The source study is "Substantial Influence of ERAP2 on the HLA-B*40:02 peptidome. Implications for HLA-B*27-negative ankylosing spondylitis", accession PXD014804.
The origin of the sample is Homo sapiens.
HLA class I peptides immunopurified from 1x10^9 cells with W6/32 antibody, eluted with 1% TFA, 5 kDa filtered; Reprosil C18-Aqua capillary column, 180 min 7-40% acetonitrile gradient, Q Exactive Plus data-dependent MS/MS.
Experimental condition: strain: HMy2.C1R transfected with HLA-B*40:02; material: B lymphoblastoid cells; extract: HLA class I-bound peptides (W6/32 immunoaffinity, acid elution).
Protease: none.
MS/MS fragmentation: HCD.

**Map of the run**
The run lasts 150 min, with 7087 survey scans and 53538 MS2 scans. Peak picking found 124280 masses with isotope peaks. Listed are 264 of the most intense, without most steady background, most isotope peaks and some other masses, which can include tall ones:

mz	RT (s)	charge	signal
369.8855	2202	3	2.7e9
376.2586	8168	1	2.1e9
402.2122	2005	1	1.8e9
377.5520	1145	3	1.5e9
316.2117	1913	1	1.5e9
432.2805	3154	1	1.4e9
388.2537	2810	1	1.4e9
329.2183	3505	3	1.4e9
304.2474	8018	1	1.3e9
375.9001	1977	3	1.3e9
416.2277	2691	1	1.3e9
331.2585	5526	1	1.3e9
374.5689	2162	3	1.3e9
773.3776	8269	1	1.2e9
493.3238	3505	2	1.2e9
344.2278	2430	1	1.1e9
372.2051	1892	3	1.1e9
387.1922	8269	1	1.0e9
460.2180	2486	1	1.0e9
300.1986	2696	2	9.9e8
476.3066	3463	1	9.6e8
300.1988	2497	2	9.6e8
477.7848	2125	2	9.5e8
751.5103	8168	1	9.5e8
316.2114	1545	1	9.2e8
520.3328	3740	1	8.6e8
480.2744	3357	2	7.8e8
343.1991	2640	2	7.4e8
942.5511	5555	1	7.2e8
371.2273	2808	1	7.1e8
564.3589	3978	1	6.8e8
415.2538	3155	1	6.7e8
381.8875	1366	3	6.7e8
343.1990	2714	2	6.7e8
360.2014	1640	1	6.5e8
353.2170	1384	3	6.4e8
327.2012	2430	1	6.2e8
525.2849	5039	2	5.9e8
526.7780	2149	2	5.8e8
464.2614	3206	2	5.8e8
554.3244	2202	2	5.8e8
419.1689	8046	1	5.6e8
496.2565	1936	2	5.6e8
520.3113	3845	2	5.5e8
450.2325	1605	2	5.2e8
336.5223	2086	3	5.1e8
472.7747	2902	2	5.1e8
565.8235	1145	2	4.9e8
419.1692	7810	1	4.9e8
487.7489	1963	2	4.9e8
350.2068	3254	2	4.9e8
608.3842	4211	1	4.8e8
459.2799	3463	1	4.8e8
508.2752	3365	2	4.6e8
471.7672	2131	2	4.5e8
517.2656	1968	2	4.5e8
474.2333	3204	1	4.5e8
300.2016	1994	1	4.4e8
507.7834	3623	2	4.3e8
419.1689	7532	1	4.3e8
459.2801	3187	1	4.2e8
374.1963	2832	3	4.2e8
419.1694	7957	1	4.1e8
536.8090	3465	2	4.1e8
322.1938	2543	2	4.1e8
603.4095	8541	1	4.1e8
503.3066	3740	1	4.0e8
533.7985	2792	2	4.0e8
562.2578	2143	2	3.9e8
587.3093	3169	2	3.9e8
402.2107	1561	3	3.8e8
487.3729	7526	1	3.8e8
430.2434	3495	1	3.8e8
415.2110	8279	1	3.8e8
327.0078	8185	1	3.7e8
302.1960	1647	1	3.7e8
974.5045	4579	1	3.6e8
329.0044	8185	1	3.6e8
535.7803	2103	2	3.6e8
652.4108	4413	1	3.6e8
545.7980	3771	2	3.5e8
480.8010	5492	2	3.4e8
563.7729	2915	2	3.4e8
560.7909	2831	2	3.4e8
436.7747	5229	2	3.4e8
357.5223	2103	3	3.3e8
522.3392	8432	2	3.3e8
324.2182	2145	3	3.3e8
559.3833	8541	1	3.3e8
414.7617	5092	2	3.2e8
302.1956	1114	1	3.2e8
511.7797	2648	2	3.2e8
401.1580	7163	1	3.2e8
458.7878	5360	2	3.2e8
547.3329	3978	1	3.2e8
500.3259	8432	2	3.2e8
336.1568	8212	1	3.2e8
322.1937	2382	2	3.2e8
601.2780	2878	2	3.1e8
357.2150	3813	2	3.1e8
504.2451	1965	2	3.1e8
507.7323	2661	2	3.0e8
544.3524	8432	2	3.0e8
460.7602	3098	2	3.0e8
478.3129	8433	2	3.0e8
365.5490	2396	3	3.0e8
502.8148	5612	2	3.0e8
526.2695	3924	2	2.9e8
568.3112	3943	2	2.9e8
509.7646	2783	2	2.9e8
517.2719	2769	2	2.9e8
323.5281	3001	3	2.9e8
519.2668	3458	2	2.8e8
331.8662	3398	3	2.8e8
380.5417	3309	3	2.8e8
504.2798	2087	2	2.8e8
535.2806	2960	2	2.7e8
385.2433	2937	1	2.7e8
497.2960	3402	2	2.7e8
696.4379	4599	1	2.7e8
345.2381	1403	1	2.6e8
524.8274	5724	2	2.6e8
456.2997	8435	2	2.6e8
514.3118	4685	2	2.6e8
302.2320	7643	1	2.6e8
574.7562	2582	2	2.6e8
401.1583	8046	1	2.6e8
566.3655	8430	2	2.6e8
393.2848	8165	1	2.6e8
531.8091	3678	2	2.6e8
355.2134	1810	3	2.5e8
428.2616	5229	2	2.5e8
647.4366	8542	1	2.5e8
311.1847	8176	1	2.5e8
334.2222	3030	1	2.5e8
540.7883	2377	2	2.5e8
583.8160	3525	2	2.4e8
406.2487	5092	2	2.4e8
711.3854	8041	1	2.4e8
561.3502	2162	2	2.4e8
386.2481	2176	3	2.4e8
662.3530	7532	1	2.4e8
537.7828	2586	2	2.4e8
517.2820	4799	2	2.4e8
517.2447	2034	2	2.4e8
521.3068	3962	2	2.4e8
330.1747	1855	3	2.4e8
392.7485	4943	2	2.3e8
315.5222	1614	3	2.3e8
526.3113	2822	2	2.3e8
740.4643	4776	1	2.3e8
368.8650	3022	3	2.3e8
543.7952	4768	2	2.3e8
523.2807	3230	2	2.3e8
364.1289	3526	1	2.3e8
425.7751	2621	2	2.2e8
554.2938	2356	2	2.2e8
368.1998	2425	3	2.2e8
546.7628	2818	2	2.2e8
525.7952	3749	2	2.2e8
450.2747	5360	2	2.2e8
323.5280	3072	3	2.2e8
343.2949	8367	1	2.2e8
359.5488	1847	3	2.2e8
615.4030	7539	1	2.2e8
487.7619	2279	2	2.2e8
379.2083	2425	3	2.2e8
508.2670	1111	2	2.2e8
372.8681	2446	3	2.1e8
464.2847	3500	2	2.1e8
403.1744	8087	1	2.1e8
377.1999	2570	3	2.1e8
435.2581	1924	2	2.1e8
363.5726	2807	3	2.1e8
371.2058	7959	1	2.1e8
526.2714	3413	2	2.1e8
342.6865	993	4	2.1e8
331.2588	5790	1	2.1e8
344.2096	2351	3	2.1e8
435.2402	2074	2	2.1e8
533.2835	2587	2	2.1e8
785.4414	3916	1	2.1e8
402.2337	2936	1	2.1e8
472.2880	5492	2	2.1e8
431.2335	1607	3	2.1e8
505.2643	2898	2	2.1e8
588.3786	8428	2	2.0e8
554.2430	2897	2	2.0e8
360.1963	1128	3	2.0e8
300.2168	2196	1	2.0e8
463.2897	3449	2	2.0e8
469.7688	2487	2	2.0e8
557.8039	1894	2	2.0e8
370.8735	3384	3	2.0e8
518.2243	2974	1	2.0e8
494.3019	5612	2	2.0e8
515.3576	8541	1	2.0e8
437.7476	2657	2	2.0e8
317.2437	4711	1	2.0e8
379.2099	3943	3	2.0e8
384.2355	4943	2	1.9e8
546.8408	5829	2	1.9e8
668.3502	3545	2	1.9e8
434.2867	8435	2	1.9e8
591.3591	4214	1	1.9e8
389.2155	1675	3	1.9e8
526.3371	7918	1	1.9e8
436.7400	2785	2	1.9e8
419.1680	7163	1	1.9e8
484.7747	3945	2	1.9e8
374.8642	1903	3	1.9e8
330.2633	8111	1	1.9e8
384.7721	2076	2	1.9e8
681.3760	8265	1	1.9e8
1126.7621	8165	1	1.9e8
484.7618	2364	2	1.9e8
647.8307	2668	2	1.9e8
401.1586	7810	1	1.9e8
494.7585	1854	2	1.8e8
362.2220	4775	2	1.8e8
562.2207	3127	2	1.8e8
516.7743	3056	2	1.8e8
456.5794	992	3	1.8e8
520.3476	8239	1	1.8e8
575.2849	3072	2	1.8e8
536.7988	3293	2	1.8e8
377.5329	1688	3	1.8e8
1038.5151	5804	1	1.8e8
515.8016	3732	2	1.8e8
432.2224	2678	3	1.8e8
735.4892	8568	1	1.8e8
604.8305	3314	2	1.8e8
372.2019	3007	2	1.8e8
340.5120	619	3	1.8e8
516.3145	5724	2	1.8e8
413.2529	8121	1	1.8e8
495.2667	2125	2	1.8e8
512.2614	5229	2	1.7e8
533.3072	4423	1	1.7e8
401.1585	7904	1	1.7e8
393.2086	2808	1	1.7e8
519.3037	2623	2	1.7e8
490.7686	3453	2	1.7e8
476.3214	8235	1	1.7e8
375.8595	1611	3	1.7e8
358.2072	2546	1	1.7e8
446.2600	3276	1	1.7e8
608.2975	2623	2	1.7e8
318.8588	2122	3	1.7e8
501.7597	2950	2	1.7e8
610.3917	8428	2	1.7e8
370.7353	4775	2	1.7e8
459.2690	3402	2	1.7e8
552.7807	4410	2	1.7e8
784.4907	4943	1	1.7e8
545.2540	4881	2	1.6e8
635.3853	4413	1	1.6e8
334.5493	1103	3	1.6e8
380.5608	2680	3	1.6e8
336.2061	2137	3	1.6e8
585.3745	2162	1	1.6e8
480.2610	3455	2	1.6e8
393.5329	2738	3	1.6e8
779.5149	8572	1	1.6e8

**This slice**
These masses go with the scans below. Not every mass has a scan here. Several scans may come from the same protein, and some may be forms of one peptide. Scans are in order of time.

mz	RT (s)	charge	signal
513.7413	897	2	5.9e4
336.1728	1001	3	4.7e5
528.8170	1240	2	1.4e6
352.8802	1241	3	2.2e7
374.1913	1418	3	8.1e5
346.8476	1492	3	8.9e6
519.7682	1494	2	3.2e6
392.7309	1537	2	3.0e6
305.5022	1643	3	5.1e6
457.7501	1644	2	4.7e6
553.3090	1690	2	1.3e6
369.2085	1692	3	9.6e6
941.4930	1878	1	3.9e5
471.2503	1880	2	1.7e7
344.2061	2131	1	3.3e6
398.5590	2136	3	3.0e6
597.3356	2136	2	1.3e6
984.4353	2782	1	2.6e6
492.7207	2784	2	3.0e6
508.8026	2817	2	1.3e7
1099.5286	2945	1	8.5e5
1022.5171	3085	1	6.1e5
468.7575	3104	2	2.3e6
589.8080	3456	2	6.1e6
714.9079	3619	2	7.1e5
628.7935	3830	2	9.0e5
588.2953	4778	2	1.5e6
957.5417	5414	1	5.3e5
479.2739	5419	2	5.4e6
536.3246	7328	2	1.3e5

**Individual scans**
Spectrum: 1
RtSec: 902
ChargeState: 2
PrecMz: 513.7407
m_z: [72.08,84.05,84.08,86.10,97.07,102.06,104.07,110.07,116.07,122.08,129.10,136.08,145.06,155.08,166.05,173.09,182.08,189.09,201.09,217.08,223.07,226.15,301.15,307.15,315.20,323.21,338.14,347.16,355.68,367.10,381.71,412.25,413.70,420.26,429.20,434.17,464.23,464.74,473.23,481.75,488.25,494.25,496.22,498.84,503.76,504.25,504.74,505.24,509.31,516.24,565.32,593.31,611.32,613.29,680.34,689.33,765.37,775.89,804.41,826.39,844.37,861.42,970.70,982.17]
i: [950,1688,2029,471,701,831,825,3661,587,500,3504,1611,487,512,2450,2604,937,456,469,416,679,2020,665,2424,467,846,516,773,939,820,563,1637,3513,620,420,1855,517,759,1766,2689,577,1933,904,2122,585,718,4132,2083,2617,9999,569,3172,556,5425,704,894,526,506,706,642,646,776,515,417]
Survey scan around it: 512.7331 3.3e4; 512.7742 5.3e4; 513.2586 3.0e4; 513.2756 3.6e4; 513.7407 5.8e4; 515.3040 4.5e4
Peak identities:
imm V 72.08
imm E-H2O 84.05
imm E 102.06
imm H 110.07
y1+ 166.05
a2+ 173.09
b2+ 201.09
y2+ 223.07
b3+ 338.14
y7-CH4SO++ 381.71
y7++ 413.70
y4+ 434.17
b4+ 494.25
a5+ 565.32
b5+ 593.31
y6+ 689.33
b7+ 804.41
y7+ 826.39
b8+ 861.42
Candidate: AEHRVPNGM(ox) 99%
From: Coiled-coil domain-containing protein 186 (CCDC186, Q7Z3E2)

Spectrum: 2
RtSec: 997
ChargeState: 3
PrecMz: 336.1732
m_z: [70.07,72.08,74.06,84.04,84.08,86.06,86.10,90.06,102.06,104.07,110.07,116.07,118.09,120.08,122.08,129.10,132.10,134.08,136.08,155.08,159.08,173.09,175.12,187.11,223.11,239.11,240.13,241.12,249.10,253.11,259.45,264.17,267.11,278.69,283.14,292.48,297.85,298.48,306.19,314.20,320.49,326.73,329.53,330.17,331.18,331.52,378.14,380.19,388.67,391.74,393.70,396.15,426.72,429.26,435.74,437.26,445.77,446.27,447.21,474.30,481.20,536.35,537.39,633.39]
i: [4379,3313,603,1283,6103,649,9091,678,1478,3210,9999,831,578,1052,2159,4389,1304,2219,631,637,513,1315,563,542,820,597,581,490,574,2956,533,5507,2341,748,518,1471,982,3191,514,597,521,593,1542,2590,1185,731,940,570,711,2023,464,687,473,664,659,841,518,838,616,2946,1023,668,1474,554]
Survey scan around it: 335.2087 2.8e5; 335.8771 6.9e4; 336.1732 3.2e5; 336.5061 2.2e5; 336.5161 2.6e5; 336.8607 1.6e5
Peak identities:
imm V 72.08
imm E-H2O 84.04
imm L/I 86.10
imm E 102.06
imm H 110.07
y1+ 132.10
a2+ 239.11
b2-H2O+ 249.10
b2+ 267.11
y5++ 306.19
precursor-H2O+++ 330.17
b3-H2O+ 378.14
b6++ 388.67
b3+ 396.15
y4+ 474.30
Candidate: HEEHSRVL 99%
From: Dynamin-binding protein (DNMBP, Q6XZF7)

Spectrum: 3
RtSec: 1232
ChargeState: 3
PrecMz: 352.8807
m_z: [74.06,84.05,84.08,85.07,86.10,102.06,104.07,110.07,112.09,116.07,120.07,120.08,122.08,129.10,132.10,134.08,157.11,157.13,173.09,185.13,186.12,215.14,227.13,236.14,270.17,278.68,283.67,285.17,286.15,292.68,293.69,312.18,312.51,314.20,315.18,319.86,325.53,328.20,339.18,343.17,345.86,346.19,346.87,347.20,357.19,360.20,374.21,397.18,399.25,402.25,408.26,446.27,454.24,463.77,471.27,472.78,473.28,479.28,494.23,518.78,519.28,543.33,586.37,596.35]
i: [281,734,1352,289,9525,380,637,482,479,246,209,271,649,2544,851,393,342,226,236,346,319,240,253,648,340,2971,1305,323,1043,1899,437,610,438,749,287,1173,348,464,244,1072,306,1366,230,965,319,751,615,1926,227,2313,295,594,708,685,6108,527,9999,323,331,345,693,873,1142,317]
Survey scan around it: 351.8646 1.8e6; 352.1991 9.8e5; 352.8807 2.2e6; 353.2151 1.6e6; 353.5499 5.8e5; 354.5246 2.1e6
Peak identities:
imm E-H2O 84.05
imm K-NH3 84.08
imm L/I 86.10
imm E 102.06
imm R-NH3 112.09
internal IA-CO 157.13
internal IA 185.13
internal GK 186.12
b4-H2O++ 227.13
b4++ 236.14
b5-H2O++ 283.67
internal AGR 285.17
b2+ 286.15
b5++ 292.68
y6++ 293.69
a3+ 315.18
b6++ 328.20
b3+ 343.17
precursor-NH3+++ 347.20
y4+ 402.25
b4-NH3+ 454.24
b4+ 471.27
y5+ 473.28
y6+ 586.37
Candidate: REGKIAGRAV 99%
From: RuvB-like 2 (RUVBL2, Q9Y230)

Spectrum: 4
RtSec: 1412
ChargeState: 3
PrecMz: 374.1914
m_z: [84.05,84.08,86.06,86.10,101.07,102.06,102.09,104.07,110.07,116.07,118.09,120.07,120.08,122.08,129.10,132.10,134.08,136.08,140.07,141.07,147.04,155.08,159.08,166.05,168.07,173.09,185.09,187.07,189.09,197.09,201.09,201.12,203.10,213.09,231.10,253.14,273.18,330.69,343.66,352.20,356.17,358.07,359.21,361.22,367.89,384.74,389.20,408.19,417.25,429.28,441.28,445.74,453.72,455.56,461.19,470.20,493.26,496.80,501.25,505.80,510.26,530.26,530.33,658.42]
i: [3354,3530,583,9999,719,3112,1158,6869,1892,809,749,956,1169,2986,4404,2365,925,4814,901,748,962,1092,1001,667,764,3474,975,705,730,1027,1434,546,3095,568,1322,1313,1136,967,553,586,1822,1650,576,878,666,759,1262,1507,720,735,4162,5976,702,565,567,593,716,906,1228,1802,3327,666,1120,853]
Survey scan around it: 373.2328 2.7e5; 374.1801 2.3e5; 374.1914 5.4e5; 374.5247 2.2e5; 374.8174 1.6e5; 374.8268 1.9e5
Peak identities:
imm E-H2O 84.05
imm L/I 86.10
imm E 102.06
y1+ 132.10
a2+ 203.10
b2-H2O+ 213.09
b2+ 231.10
y4++ 273.18
y5++ 330.69
y7++ 445.74
y8-H2O++ 501.25
y8++ 510.26
Candidate: TETEDRRTL 99%
From: Very large A-kinase anchor protein (CRYBG3, Q68DQ2)

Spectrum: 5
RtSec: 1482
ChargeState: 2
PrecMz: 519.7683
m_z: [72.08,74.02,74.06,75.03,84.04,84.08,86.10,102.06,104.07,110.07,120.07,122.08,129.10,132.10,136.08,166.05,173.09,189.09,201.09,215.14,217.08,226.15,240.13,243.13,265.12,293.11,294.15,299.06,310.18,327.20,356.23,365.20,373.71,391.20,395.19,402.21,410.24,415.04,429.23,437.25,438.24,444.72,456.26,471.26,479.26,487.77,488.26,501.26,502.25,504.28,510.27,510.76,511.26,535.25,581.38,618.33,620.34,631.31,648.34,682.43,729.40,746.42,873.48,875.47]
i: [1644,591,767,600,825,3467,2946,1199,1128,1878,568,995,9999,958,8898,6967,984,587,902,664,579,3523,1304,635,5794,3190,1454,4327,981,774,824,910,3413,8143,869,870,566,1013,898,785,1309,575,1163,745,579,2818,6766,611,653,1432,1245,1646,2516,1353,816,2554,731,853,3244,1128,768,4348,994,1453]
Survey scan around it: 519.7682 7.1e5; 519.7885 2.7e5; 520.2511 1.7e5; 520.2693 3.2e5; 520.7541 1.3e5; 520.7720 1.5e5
Peak identities:
imm E-H2O 84.04
imm K-NH3 84.08
imm L/I 86.10
imm E 102.06
imm Y 136.08
y1+ 166.05
internal PK 226.15
a2+ 265.12
b2+ 293.11
y2+ 294.15
y3-CH4SO+ 327.20
internal KNL 356.23
y6-NH3++ 365.20
y6++ 373.71
y3+ 391.20
y7-H2O++ 429.23
b7++ 437.25
y7++ 438.24
precursor-CH4SO++ 487.77
y4+ 504.28
precursor-H2O++ 510.76
b4+ 535.25
y5+ 618.33
a5+ 620.34
b5-NH3+ 631.31
b5+ 648.34
y6-CH4SO+ 682.43
y6-NH3+ 729.40
y6+ 746.42
b7+ 873.48
y7+ 875.47
Candidate: YEKNLPKM(ox) 99%
From: Arf-GAP with coiled-coil, ANK repeat and PH domain-containing protein 2 (ACAP2, Q15057)

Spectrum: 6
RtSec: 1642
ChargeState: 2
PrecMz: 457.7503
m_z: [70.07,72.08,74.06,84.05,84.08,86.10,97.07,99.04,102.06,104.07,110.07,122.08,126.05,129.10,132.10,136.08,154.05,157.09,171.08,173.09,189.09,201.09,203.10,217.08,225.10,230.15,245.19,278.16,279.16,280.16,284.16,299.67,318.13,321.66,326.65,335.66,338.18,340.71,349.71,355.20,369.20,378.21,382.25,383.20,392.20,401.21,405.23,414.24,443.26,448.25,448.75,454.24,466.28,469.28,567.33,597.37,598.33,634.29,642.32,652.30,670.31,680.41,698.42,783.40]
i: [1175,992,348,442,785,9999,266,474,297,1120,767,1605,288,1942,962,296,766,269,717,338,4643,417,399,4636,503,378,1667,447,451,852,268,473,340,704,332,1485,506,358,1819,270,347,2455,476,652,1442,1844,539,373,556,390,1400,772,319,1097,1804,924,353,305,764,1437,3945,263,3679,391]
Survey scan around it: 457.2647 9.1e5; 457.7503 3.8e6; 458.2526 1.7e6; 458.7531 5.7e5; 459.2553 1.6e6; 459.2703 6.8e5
Peak identities:
imm T 74.06
imm E-H2O 84.05
imm K-NH3 84.08
imm L/I 86.10
imm E 102.06
imm H 110.07
y1+ 132.10
a2+ 189.09
b2+ 217.08
internal SH 225.10
internal TK 230.15
y2+ 245.19
b3+ 318.13
b6-H2O++ 326.65
b6++ 335.66
internal SHL 338.18
y6-H2O++ 340.71
y6++ 349.71
y3+ 382.25
b7-H2O++ 383.20
b7++ 392.20
y7-H2O++ 405.23
y7++ 414.24
precursor-H2O++ 448.75
internal TKSH 454.24
internal KSHL 466.28
y4+ 469.28
y5+ 597.37
a6+ 642.32
b6-H2O+ 652.30
b6+ 670.31
y6-H2O+ 680.41
y6+ 698.42
b7+ 783.40
Candidate: SETKSHLL 99%
From: Nucleosome-remodeling factor subunit BPTF (BPTF, Q12830)

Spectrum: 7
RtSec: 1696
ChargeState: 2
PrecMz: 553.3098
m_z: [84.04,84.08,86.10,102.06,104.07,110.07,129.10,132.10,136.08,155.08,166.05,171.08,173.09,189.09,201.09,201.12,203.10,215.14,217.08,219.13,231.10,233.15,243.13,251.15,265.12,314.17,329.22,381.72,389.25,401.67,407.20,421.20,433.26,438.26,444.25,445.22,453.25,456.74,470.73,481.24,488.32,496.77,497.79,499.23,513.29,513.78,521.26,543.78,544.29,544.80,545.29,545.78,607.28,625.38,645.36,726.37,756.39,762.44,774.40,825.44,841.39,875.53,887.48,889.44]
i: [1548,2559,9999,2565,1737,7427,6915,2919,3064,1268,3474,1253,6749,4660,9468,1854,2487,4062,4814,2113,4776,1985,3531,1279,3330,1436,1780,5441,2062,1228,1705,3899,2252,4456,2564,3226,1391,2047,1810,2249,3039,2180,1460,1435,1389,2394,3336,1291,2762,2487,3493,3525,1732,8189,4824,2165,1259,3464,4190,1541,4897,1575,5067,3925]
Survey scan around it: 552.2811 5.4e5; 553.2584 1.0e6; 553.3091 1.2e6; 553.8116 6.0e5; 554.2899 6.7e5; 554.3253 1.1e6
Peak identities:
imm E-H2O 84.04
imm L/I 86.10
imm E 102.06
imm H 110.07
y1+ 132.10
a2+ 203.10
y2-H2O+ 215.14
b2+ 231.10
y2+ 233.15
y6++ 381.72
y3+ 389.25
y7++ 438.26
a4+ 453.25
b4+ 481.24
y4+ 488.32
precursor-NH3++ 544.80
y5+ 625.38
y6+ 762.44
y7+ 875.53
Candidate: TELHHVRTL 99%
From: Rho guanine nucleotide exchange factor 2 (ARHGEF2, Q92974)

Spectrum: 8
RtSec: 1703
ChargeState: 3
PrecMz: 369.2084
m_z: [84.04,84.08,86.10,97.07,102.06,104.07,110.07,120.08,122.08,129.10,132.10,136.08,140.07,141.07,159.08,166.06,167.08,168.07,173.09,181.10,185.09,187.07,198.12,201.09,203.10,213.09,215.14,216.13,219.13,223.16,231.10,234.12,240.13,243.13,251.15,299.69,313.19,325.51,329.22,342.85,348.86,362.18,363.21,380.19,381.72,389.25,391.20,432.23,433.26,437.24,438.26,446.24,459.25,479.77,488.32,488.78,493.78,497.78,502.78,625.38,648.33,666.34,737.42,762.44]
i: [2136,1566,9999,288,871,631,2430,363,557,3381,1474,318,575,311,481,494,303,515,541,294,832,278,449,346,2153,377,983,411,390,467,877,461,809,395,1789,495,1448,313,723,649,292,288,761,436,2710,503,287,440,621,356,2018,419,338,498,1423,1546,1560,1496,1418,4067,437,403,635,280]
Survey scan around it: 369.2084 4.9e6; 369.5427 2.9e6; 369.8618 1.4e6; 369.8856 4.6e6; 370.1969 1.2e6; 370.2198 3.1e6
Same neutral mass as scan 7, at another charge and at about the same time. Recurring here: that scan's b2+, y1+, y3+, y4+, y5+, y6+, y6++ and y7++.
Peak identities:
imm E-H2O 84.04
imm L/I 86.10
imm E 102.06
imm H 110.07
y1+ 132.10
a2+ 203.10
b2-H2O+ 213.09
y2-H2O+ 215.14
internal LH-CO 223.16
b2+ 231.10
internal EL 243.13
internal LH 251.15
y5++ 313.19
internal ELH-H2O 362.18
precursor-H2O+++ 363.21
internal ELH 380.19
y6++ 381.72
y3+ 389.25
b7++ 437.24
y7++ 438.26
y4+ 488.32
y8-H2O++ 493.78
y8++ 502.78
y5+ 625.38
y6+ 762.44
Candidate: TELHHVRTL 99%
From: Rho guanine nucleotide exchange factor 2 (ARHGEF2, Q92974)

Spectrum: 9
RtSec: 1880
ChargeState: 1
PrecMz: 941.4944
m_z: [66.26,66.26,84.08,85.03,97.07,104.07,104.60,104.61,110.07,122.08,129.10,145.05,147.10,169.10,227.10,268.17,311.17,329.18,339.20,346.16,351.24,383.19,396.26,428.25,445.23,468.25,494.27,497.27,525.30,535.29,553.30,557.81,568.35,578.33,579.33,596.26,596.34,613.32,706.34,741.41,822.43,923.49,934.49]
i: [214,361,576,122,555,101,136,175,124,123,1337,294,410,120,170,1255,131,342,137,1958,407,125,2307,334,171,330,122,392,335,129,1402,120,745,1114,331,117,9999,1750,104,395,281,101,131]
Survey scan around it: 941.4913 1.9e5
Peak identities:
imm K-NH3 84.08
internal PA 169.10
internal PE 227.10
internal PAV 268.17
b3+ 329.18
y3+ 346.16
internal KPAV 396.26
y4+ 445.23
b5+ 497.27
a6+ 568.35
b6-H2O+ 578.33
b6+ 596.34
y6+ 613.32
y7+ 741.41
b8+ 822.43
precursor-H2O+ 923.49
Candidate: AEKPAVPET 99%
From: DNA methyltransferase 1-associated protein 1 (DMAP1, Q9NPF5)

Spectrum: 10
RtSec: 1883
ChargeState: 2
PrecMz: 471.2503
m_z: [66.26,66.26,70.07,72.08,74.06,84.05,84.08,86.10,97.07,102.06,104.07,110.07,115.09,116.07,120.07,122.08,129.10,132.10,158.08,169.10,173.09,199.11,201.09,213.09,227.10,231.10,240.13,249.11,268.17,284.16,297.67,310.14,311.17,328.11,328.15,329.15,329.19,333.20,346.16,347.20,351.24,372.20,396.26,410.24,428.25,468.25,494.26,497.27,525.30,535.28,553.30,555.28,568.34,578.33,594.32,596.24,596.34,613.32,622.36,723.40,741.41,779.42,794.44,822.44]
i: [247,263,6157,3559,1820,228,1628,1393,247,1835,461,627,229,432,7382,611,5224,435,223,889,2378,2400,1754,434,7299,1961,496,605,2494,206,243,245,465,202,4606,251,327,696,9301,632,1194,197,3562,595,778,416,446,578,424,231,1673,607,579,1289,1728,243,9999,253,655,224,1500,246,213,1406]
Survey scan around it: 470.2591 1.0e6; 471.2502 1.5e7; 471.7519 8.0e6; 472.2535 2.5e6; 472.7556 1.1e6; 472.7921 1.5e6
The same neutral mass as scan 9, in a different charge state and at about the same time. Recurring here: scan 9's b3+, b5+, b6+, b8+, y3+, y6+ and y7+.
Peak identities:
imm P 70.07
imm V 72.08
imm T 74.06
imm E-H2O 84.05
imm K-NH3 84.08
y1-H2O+ 102.06
y1+ 120.07
internal PA 169.10
a2+ 173.09
internal PE-CO 199.11
b2+ 201.09
internal PE 227.10
y2-H2O+ 231.10
b5-H2O++ 240.13
y2+ 249.11
internal PAV 268.17
b3-H2O+ 311.17
y3-H2O+ 328.15
b3+ 329.19
y3+ 346.16
b7++ 347.20
internal KPAV 396.26
internal PAVPE 494.26
b5+ 497.27
a6+ 568.34
b6-H2O+ 578.33
b6+ 596.34
y6+ 613.32
y7-H2O+ 723.40
y7+ 741.41
a8+ 794.44
b8+ 822.44
Candidate: AEKPAVPET 99%
From: DNA methyltransferase 1-associated protein 1 (DMAP1, Q9NPF5)

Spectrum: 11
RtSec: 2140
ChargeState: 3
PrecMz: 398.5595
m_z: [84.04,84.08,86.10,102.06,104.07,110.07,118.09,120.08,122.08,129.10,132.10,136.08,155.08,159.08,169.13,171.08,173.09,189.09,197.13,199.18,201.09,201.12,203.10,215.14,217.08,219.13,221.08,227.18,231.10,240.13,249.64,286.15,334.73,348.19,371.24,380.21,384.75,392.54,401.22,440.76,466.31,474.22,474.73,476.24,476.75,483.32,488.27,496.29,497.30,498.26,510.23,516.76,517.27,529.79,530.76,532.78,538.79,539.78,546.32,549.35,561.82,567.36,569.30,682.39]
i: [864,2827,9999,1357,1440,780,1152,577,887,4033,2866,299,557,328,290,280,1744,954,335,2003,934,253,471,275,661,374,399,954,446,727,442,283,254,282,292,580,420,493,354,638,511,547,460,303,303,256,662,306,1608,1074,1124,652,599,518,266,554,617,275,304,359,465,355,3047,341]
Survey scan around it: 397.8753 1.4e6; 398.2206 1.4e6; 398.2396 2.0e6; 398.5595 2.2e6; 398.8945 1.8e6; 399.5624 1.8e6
Peak identities:
imm E-H2O 84.04
imm K-NH3 84.08
imm L/I 86.10
imm E 102.06
imm H 110.07
y1+ 118.09
y2-H2O+ 201.12
y2+ 219.13
b2-H2O+ 240.13
internal PRVI 466.31
b8++ 488.27
b4+ 510.23
b9-H2O++ 529.79
b9++ 538.79
internal PRVIT 567.36
Candidate: KEHDPRVITV 90%
From: Dehydrogenase/reductase SDR family member 12 (DHRS12, A0PJE2)

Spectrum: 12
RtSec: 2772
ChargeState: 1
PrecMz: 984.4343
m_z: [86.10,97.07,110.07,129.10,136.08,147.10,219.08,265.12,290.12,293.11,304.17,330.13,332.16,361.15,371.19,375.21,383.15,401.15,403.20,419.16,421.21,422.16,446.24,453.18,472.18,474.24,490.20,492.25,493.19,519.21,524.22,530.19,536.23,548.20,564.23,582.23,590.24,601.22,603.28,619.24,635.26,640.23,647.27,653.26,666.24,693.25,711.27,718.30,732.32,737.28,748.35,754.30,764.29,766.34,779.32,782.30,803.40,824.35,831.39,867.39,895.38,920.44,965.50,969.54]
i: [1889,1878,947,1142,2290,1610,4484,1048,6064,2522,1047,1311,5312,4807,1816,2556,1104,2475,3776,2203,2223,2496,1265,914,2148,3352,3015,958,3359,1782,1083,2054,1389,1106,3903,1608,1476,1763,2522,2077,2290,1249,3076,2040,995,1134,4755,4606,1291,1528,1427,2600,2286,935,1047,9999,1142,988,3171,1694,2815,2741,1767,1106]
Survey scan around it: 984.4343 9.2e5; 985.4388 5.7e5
Peak identities:
imm L/I 86.10
imm Y 136.08
a2+ 265.12
internal AAM(ox) 290.12
b2+ 293.11
internal EEA 330.13
internal M(ox)AI 332.16
internal AAM(ox)A 361.15
y4-H2O+ 403.20
internal EAAM(ox) 419.16
y4+ 421.21
b3+ 422.16
y5+ 492.25
b4+ 493.19
a5+ 536.23
b5+ 564.23
b6-CH4SO+ 647.27
b6-H2O+ 693.25
b6+ 711.27
b7-CH4SO+ 718.30
a7+ 754.30
b7-H2O+ 764.29
b7+ 782.30
b8-CH4SO+ 831.39
a8+ 867.39
b8+ 895.38
precursor-CH4SO+ 920.44
Candidate: YEEAAM(ox)AIA 99%
From: ELAV-like protein 1 (ELAVL1, Q15717)

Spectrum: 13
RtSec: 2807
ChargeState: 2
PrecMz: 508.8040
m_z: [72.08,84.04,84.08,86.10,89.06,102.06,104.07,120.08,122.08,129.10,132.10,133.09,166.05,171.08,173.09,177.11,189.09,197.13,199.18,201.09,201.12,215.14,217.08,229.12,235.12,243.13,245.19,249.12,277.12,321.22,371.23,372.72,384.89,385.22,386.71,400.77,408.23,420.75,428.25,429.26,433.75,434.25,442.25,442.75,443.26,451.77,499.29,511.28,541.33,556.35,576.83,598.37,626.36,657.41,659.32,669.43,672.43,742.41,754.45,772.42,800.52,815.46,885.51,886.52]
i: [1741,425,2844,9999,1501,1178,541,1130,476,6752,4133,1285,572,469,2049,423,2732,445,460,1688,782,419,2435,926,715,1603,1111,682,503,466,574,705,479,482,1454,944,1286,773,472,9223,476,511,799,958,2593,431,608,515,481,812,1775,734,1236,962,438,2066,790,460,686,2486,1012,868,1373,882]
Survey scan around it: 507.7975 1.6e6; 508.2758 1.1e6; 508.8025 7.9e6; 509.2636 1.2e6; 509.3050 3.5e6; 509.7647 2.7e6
Peak identities:
imm E-H2O 84.04
imm K-NH3 84.08
imm L/I 86.10
imm E 102.06
y1+ 132.10
a2+ 189.09
b2+ 217.08
y2+ 245.19
b7++ 386.71
y7++ 400.77
internal AKDL 428.25
b8-H2O++ 434.25
b8++ 443.26
y6+ 672.43
b7+ 772.42
y7+ 800.52
b8+ 885.51
Candidate: SEKAKDLIL 98%
From: Serine/threonine-protein kinase 38-like (STK38L, Q9Y2H1) (or a close relative)

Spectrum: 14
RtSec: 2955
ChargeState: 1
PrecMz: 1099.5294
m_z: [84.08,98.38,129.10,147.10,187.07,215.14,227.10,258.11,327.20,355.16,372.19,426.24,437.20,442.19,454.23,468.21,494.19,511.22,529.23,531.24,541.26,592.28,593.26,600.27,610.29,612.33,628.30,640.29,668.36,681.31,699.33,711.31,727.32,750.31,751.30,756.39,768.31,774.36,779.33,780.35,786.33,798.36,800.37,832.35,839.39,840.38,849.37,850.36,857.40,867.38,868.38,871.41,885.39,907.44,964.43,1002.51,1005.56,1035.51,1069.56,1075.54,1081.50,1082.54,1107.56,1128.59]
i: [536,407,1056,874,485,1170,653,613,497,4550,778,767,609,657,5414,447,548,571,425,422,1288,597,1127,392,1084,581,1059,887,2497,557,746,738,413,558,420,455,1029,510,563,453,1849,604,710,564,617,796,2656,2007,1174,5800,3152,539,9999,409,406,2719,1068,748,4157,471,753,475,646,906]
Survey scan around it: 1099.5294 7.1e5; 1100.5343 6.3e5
Peak identities:
b2+ 187.07
y2+ 215.14
b3+ 258.11
internal PEQ 355.16
internal PEQV 454.23
b6-H2O+ 511.22
b6+ 529.23
y6+ 668.36
b8-H2O+ 768.31
b8+ 786.33
a9+ 857.40
b9-H2O+ 867.38
b9-NH3+ 868.38
b9+ 885.39
b10-H2O+ 964.43
Candidate: GEASSPEQVPV 98%
From: Protein tyrosine phosphatase receptor type C-associated protein (PTPRCAP, Q14761)

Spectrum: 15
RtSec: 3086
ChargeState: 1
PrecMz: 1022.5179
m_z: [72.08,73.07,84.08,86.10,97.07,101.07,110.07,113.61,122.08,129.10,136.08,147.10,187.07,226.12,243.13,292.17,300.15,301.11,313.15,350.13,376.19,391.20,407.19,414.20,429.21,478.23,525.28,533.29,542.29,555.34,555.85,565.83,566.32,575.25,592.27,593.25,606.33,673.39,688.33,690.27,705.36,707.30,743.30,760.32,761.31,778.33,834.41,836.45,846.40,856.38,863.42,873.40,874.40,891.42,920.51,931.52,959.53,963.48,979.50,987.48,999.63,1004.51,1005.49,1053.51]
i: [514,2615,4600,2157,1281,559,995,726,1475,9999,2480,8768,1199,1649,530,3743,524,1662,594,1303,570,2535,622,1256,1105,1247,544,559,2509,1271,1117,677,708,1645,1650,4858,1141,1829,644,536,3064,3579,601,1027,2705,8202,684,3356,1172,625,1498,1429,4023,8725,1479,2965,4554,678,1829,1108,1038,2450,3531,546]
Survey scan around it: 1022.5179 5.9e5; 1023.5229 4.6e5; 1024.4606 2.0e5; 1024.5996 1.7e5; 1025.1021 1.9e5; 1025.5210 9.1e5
Peak identities:
imm K-NH3 84.08
imm L/I 86.10
imm Y 136.08
b2+ 187.07
internal YK 292.17
internal DNA 301.11
b3+ 350.13
internal YKD 407.19
internal DNAL 414.20
internal KDNA 429.21
b4+ 478.23
b5-H2O+ 575.25
b5+ 593.25
y6+ 673.39
b6-NH3+ 690.27
b6+ 707.30
b7-H2O+ 760.32
b7-NH3+ 761.31
b7+ 778.33
y7+ 836.45
a8+ 863.42
b8-H2O+ 873.40
b8-NH3+ 874.40
b8+ 891.42
precursor-H2O+ 1004.51
precursor-NH3+ 1005.49
Candidate: GEYKDNALL 99%
From: Syntaxin-binding protein 1 (STXBP1, P61764)

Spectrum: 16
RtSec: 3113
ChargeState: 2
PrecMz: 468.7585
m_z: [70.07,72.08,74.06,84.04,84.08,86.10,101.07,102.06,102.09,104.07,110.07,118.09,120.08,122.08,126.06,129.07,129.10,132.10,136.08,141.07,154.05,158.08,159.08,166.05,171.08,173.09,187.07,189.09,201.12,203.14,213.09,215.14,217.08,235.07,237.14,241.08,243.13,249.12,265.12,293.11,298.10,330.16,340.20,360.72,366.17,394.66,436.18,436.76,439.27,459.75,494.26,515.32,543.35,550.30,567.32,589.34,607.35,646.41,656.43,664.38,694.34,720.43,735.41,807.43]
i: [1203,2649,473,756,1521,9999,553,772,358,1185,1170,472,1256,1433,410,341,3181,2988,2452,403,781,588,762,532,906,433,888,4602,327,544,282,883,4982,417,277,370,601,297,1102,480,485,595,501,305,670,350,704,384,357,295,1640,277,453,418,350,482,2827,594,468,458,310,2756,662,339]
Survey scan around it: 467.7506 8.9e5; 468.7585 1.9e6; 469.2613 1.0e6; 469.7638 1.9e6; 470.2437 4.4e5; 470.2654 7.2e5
Peak identities:
imm E-H2O 84.04
imm K-NH3 84.08
imm L/I 86.10
imm E 102.06
y1+ 132.10
a2+ 189.09
y2-CH4SO+ 215.14
b2+ 217.08
internal SM(ox) 235.07
internal EI 243.13
b3+ 330.16
y6++ 360.72
y3+ 366.17
precursor-CH4SO++ 436.76
y4+ 494.26
y5-CH4SO+ 543.35
y5-H2O+ 589.34
y5+ 607.35
y6-CH4SO+ 656.43
y6+ 720.43
Candidate: SEILKSM(ox)L 99%
From: Arf-GAP with coiled-coil, ANK repeat and PH domain-containing protein 2 (ACAP2, Q15057)

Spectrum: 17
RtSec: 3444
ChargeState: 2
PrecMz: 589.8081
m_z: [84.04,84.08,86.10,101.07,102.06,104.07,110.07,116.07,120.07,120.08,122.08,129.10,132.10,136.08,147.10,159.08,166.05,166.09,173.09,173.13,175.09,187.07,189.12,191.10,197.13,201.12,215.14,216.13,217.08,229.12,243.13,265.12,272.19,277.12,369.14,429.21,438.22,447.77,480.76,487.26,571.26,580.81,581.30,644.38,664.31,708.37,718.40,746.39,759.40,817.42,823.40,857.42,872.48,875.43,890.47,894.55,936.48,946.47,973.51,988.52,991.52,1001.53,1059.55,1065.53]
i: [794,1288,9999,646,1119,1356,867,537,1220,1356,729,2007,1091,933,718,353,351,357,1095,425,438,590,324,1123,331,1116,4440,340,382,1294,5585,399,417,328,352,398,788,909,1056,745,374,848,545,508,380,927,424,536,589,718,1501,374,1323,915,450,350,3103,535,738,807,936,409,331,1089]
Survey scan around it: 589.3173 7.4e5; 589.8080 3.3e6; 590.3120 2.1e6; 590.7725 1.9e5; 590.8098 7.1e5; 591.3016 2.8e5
Peak identities:
imm E-H2O 84.04
imm L/I 86.10
y1-H2O+ 102.06
y1+ 120.07
y2-H2O+ 173.09
y2+ 191.10
internal LD-CO 201.12
a2+ 215.14
internal LD 229.12
b2+ 243.13
b7-H2O++ 429.21
b7++ 438.22
y6-CH4SO+ 644.38
y6+ 708.37
y7-CH4SO+ 759.40
y7+ 823.40
b7-H2O+ 857.42
y8-CH4SO+ 872.48
b7+ 875.43
y8+ 936.48
b8+ 988.52
y9-CH4SO+ 1001.53
b9+ 1059.55
y9+ 1065.53
Candidate: IELDM(ox)RTIAT 99%
From: Biogenesis of lysosome-related organelles complex 1 subunit 1 (BLOC1S1, P78537)

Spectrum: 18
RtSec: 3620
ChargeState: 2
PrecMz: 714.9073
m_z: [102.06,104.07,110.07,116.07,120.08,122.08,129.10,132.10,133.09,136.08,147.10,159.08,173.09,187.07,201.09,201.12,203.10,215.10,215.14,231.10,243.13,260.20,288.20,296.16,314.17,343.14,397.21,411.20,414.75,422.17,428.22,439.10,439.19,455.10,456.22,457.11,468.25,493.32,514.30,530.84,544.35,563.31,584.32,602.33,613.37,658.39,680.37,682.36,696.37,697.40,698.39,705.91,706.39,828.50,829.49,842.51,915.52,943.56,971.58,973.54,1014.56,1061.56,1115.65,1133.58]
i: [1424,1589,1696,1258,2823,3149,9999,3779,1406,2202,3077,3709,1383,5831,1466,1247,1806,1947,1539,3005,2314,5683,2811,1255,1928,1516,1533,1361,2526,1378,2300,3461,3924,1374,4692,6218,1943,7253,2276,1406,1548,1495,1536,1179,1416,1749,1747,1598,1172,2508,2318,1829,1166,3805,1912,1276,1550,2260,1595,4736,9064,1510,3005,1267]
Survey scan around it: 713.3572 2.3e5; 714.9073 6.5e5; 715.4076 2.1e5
Peak identities:
imm E 102.06
b2+ 215.10
y2+ 288.20
b3-H2O+ 296.16
b3+ 314.17
b4-H2O+ 397.21
b5-H2O+ 468.25
y4+ 514.30
y5+ 613.37
y12++ 658.39
precursor-H2O++ 705.91
precursor-NH3++ 706.39
y7+ 842.51
b9+ 915.52
y8+ 943.56
y10+ 1115.65
Candidate: (ac)-ATVTATTKVPEIR 95%
From: RuvB-like 2 (RUVBL2, Q9Y230)

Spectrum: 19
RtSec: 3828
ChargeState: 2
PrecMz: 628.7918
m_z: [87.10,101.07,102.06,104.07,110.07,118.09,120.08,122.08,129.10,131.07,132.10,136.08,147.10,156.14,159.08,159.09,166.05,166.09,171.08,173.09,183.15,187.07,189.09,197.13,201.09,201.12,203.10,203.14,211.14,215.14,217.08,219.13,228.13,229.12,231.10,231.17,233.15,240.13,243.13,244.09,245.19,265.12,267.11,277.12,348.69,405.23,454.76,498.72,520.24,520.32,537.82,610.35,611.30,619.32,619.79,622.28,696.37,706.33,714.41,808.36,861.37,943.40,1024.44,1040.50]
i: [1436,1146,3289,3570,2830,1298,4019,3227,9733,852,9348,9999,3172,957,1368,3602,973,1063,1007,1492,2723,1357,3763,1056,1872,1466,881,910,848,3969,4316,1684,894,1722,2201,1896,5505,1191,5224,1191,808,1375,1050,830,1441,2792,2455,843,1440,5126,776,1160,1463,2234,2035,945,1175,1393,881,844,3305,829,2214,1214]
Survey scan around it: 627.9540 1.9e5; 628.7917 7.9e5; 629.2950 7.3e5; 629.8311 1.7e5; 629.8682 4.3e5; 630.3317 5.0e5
Peak identities:
imm E 102.06
y1+ 132.10
imm Y 136.08
imm W 159.09
a2+ 189.09
y2-H2O+ 215.14
b2+ 217.08
y2+ 233.15
y5+ 611.30
precursor-H2O++ 619.79
b7+ 861.37
b8+ 1024.44
y8+ 1040.50
Candidate: SEWKDTNYTL 99%
From: Complement component 1 Q subcomponent-binding protein, mitochondrial (C1QBP, Q07021)

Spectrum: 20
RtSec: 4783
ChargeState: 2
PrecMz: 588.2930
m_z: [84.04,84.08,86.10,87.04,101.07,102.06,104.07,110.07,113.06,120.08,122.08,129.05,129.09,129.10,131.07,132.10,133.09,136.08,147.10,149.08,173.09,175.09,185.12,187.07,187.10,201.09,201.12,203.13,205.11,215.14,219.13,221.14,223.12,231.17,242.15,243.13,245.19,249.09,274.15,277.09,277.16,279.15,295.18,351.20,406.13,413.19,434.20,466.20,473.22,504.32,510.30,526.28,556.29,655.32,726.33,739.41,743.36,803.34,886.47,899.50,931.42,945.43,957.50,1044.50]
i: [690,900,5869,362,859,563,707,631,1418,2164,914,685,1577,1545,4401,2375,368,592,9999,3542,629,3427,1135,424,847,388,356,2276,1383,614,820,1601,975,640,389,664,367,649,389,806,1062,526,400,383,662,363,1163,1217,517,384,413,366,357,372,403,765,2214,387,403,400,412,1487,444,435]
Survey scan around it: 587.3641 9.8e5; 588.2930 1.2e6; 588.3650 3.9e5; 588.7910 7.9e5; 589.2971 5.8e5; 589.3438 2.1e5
Peak identities:
imm E-H2O 84.04
imm L/I 86.10
imm Q 101.07
imm E 102.06
imm H 110.07
imm F 120.08
y1+ 132.10
y2+ 245.19
a2+ 249.09
b2+ 277.09
b3+ 406.13
internal FHQ 413.19
b7++ 466.20
y4+ 510.30
internal IFHQ 526.28
precursor-CH4SO++ 556.29
b6+ 803.34
y7+ 899.50
Candidate: M(ox)EEIFHQIL 99%
From: Translation initiation factor IF-3, mitochondrial (MTIF3, Q9H2K0)

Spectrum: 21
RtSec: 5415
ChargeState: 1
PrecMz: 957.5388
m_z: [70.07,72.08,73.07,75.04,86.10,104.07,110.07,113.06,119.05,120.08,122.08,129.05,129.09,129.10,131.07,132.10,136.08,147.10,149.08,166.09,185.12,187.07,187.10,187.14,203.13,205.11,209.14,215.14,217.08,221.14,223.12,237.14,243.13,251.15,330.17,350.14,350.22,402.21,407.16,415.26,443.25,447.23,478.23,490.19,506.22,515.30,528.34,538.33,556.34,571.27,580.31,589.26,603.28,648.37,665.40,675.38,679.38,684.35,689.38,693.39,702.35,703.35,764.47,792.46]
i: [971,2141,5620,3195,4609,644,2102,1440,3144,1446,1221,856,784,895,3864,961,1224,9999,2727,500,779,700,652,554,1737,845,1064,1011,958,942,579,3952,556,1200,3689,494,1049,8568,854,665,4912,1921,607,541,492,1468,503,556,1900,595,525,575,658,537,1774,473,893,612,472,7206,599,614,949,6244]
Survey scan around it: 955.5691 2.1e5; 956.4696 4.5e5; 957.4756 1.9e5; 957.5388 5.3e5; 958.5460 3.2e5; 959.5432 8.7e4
Peak identities:
imm V 72.08
imm L/I 86.10
imm H 110.07
imm F 120.08
y1+ 166.09
internal HV-CO 209.14
internal EL-CO 215.14
b2+ 217.08
internal HV 237.14
internal EL 243.13
internal IH 251.15
b3+ 330.17
internal IHV 350.22
y3+ 402.21
a4+ 415.26
b4+ 443.25
y4+ 515.30
a5+ 528.34
b5-H2O+ 538.33
b5+ 556.34
a6+ 665.40
b6-H2O+ 675.38
b6+ 693.39
a7+ 764.47
b7+ 792.46
Candidate: SELLIHVF 99%
From: Protein kinase C iota type (PRKCI, P41743)

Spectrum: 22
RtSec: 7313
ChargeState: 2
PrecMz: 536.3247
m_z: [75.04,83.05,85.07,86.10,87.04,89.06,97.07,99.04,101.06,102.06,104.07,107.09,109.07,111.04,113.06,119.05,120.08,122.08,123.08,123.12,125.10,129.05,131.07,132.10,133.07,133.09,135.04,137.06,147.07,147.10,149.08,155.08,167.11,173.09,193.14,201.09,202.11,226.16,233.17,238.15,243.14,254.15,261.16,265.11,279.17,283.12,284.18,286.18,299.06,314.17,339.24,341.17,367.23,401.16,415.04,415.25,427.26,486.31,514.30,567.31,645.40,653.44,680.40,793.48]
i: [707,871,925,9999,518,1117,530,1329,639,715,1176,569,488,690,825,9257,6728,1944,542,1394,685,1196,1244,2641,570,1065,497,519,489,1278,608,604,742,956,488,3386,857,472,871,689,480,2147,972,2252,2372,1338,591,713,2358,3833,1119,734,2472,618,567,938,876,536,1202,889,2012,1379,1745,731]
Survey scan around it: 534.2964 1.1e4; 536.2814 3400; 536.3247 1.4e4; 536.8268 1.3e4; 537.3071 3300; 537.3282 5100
Peak identities:
imm L/I 86.10
imm E 102.06
imm F 120.08
y1+ 132.10
a2+ 173.09
b2+ 201.09
internal PGV 254.15
y2-H2O+ 261.16
y2+ 279.17
a3+ 286.18
b3+ 314.17
internal IPGV 367.23
b4+ 427.26
internal PGVLF 514.30
y6+ 645.40
b7+ 680.40
b8+ 793.48
Candidate: AEIIPGVLFI 99%
From: RuvB-like 2 (RUVBL2, Q9Y230)

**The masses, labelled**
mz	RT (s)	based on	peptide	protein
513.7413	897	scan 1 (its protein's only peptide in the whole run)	AEHRVPNGM(ox)	CCDC186 (rests on one peptide)
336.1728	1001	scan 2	HEEHSRVL	DNMBP
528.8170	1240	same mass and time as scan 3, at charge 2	REGKIAGRAV	RUVBL2
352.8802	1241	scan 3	REGKIAGRAV	RUVBL2
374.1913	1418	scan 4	TETEDRRTL	CRYBG3
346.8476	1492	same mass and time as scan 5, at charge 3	YEKNLPKM(ox)	ACAP2
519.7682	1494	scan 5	YEKNLPKM(ox)	ACAP2
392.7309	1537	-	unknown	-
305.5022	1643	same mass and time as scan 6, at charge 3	SETKSHLL	BPTF
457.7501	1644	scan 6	SETKSHLL	BPTF
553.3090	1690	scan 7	TELHHVRTL	ARHGEF2
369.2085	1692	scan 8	TELHHVRTL	ARHGEF2
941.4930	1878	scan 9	AEKPAVPET	DMAP1
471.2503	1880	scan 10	AEKPAVPET	DMAP1
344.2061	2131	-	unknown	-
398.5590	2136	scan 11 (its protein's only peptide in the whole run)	KEHDPRVITV	DHRS12 (rests on one peptide)
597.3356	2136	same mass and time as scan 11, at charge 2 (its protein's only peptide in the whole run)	KEHDPRVITV	DHRS12 (rests on one peptide)
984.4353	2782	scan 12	YEEAAM(ox)AIA	ELAVL1
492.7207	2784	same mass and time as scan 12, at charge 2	YEEAAM(ox)AIA	ELAVL1
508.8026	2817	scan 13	SEKAKDLIL	STK38L (or a close relative)
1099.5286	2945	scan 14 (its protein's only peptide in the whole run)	GEASSPEQVPV	PTPRCAP (rests on one peptide)
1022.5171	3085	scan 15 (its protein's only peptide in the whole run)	GEYKDNALL	STXBP1 (rests on one peptide)
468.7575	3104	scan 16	SEILKSM(ox)L	ACAP2
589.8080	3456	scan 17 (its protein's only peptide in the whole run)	IELDM(ox)RTIAT	BLOC1S1 (rests on one peptide)
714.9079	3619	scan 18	(ac)-ATVTATTKVPEIR	RUVBL2
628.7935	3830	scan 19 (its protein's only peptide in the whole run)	SEWKDTNYTL	C1QBP (rests on one peptide)
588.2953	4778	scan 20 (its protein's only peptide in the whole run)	M(ox)EEIFHQIL	MTIF3 (rests on one peptide)
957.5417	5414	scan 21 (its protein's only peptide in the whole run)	SELLIHVF	PRKCI (rests on one peptide)
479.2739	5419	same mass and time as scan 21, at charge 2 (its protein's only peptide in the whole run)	SELLIHVF	PRKCI (rests on one peptide)
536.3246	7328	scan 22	AEIIPGVLFI	RUVBL2

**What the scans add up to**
- Scans 3, 18 and 22: 3 peptides of RuvB-like 2 (RUVBL2, Q9Y230). These scans cover residues 2-14, 64-73 and 289-298 of its 463 residues.
- Scans 5 and 16: 2 peptides of Arf-GAP with coiled-coil, ANK repeat and PH domain-containing protein 2 (ACAP2, Q15057). These scans cover residues 186-193 and 615-622 of its 778 residues.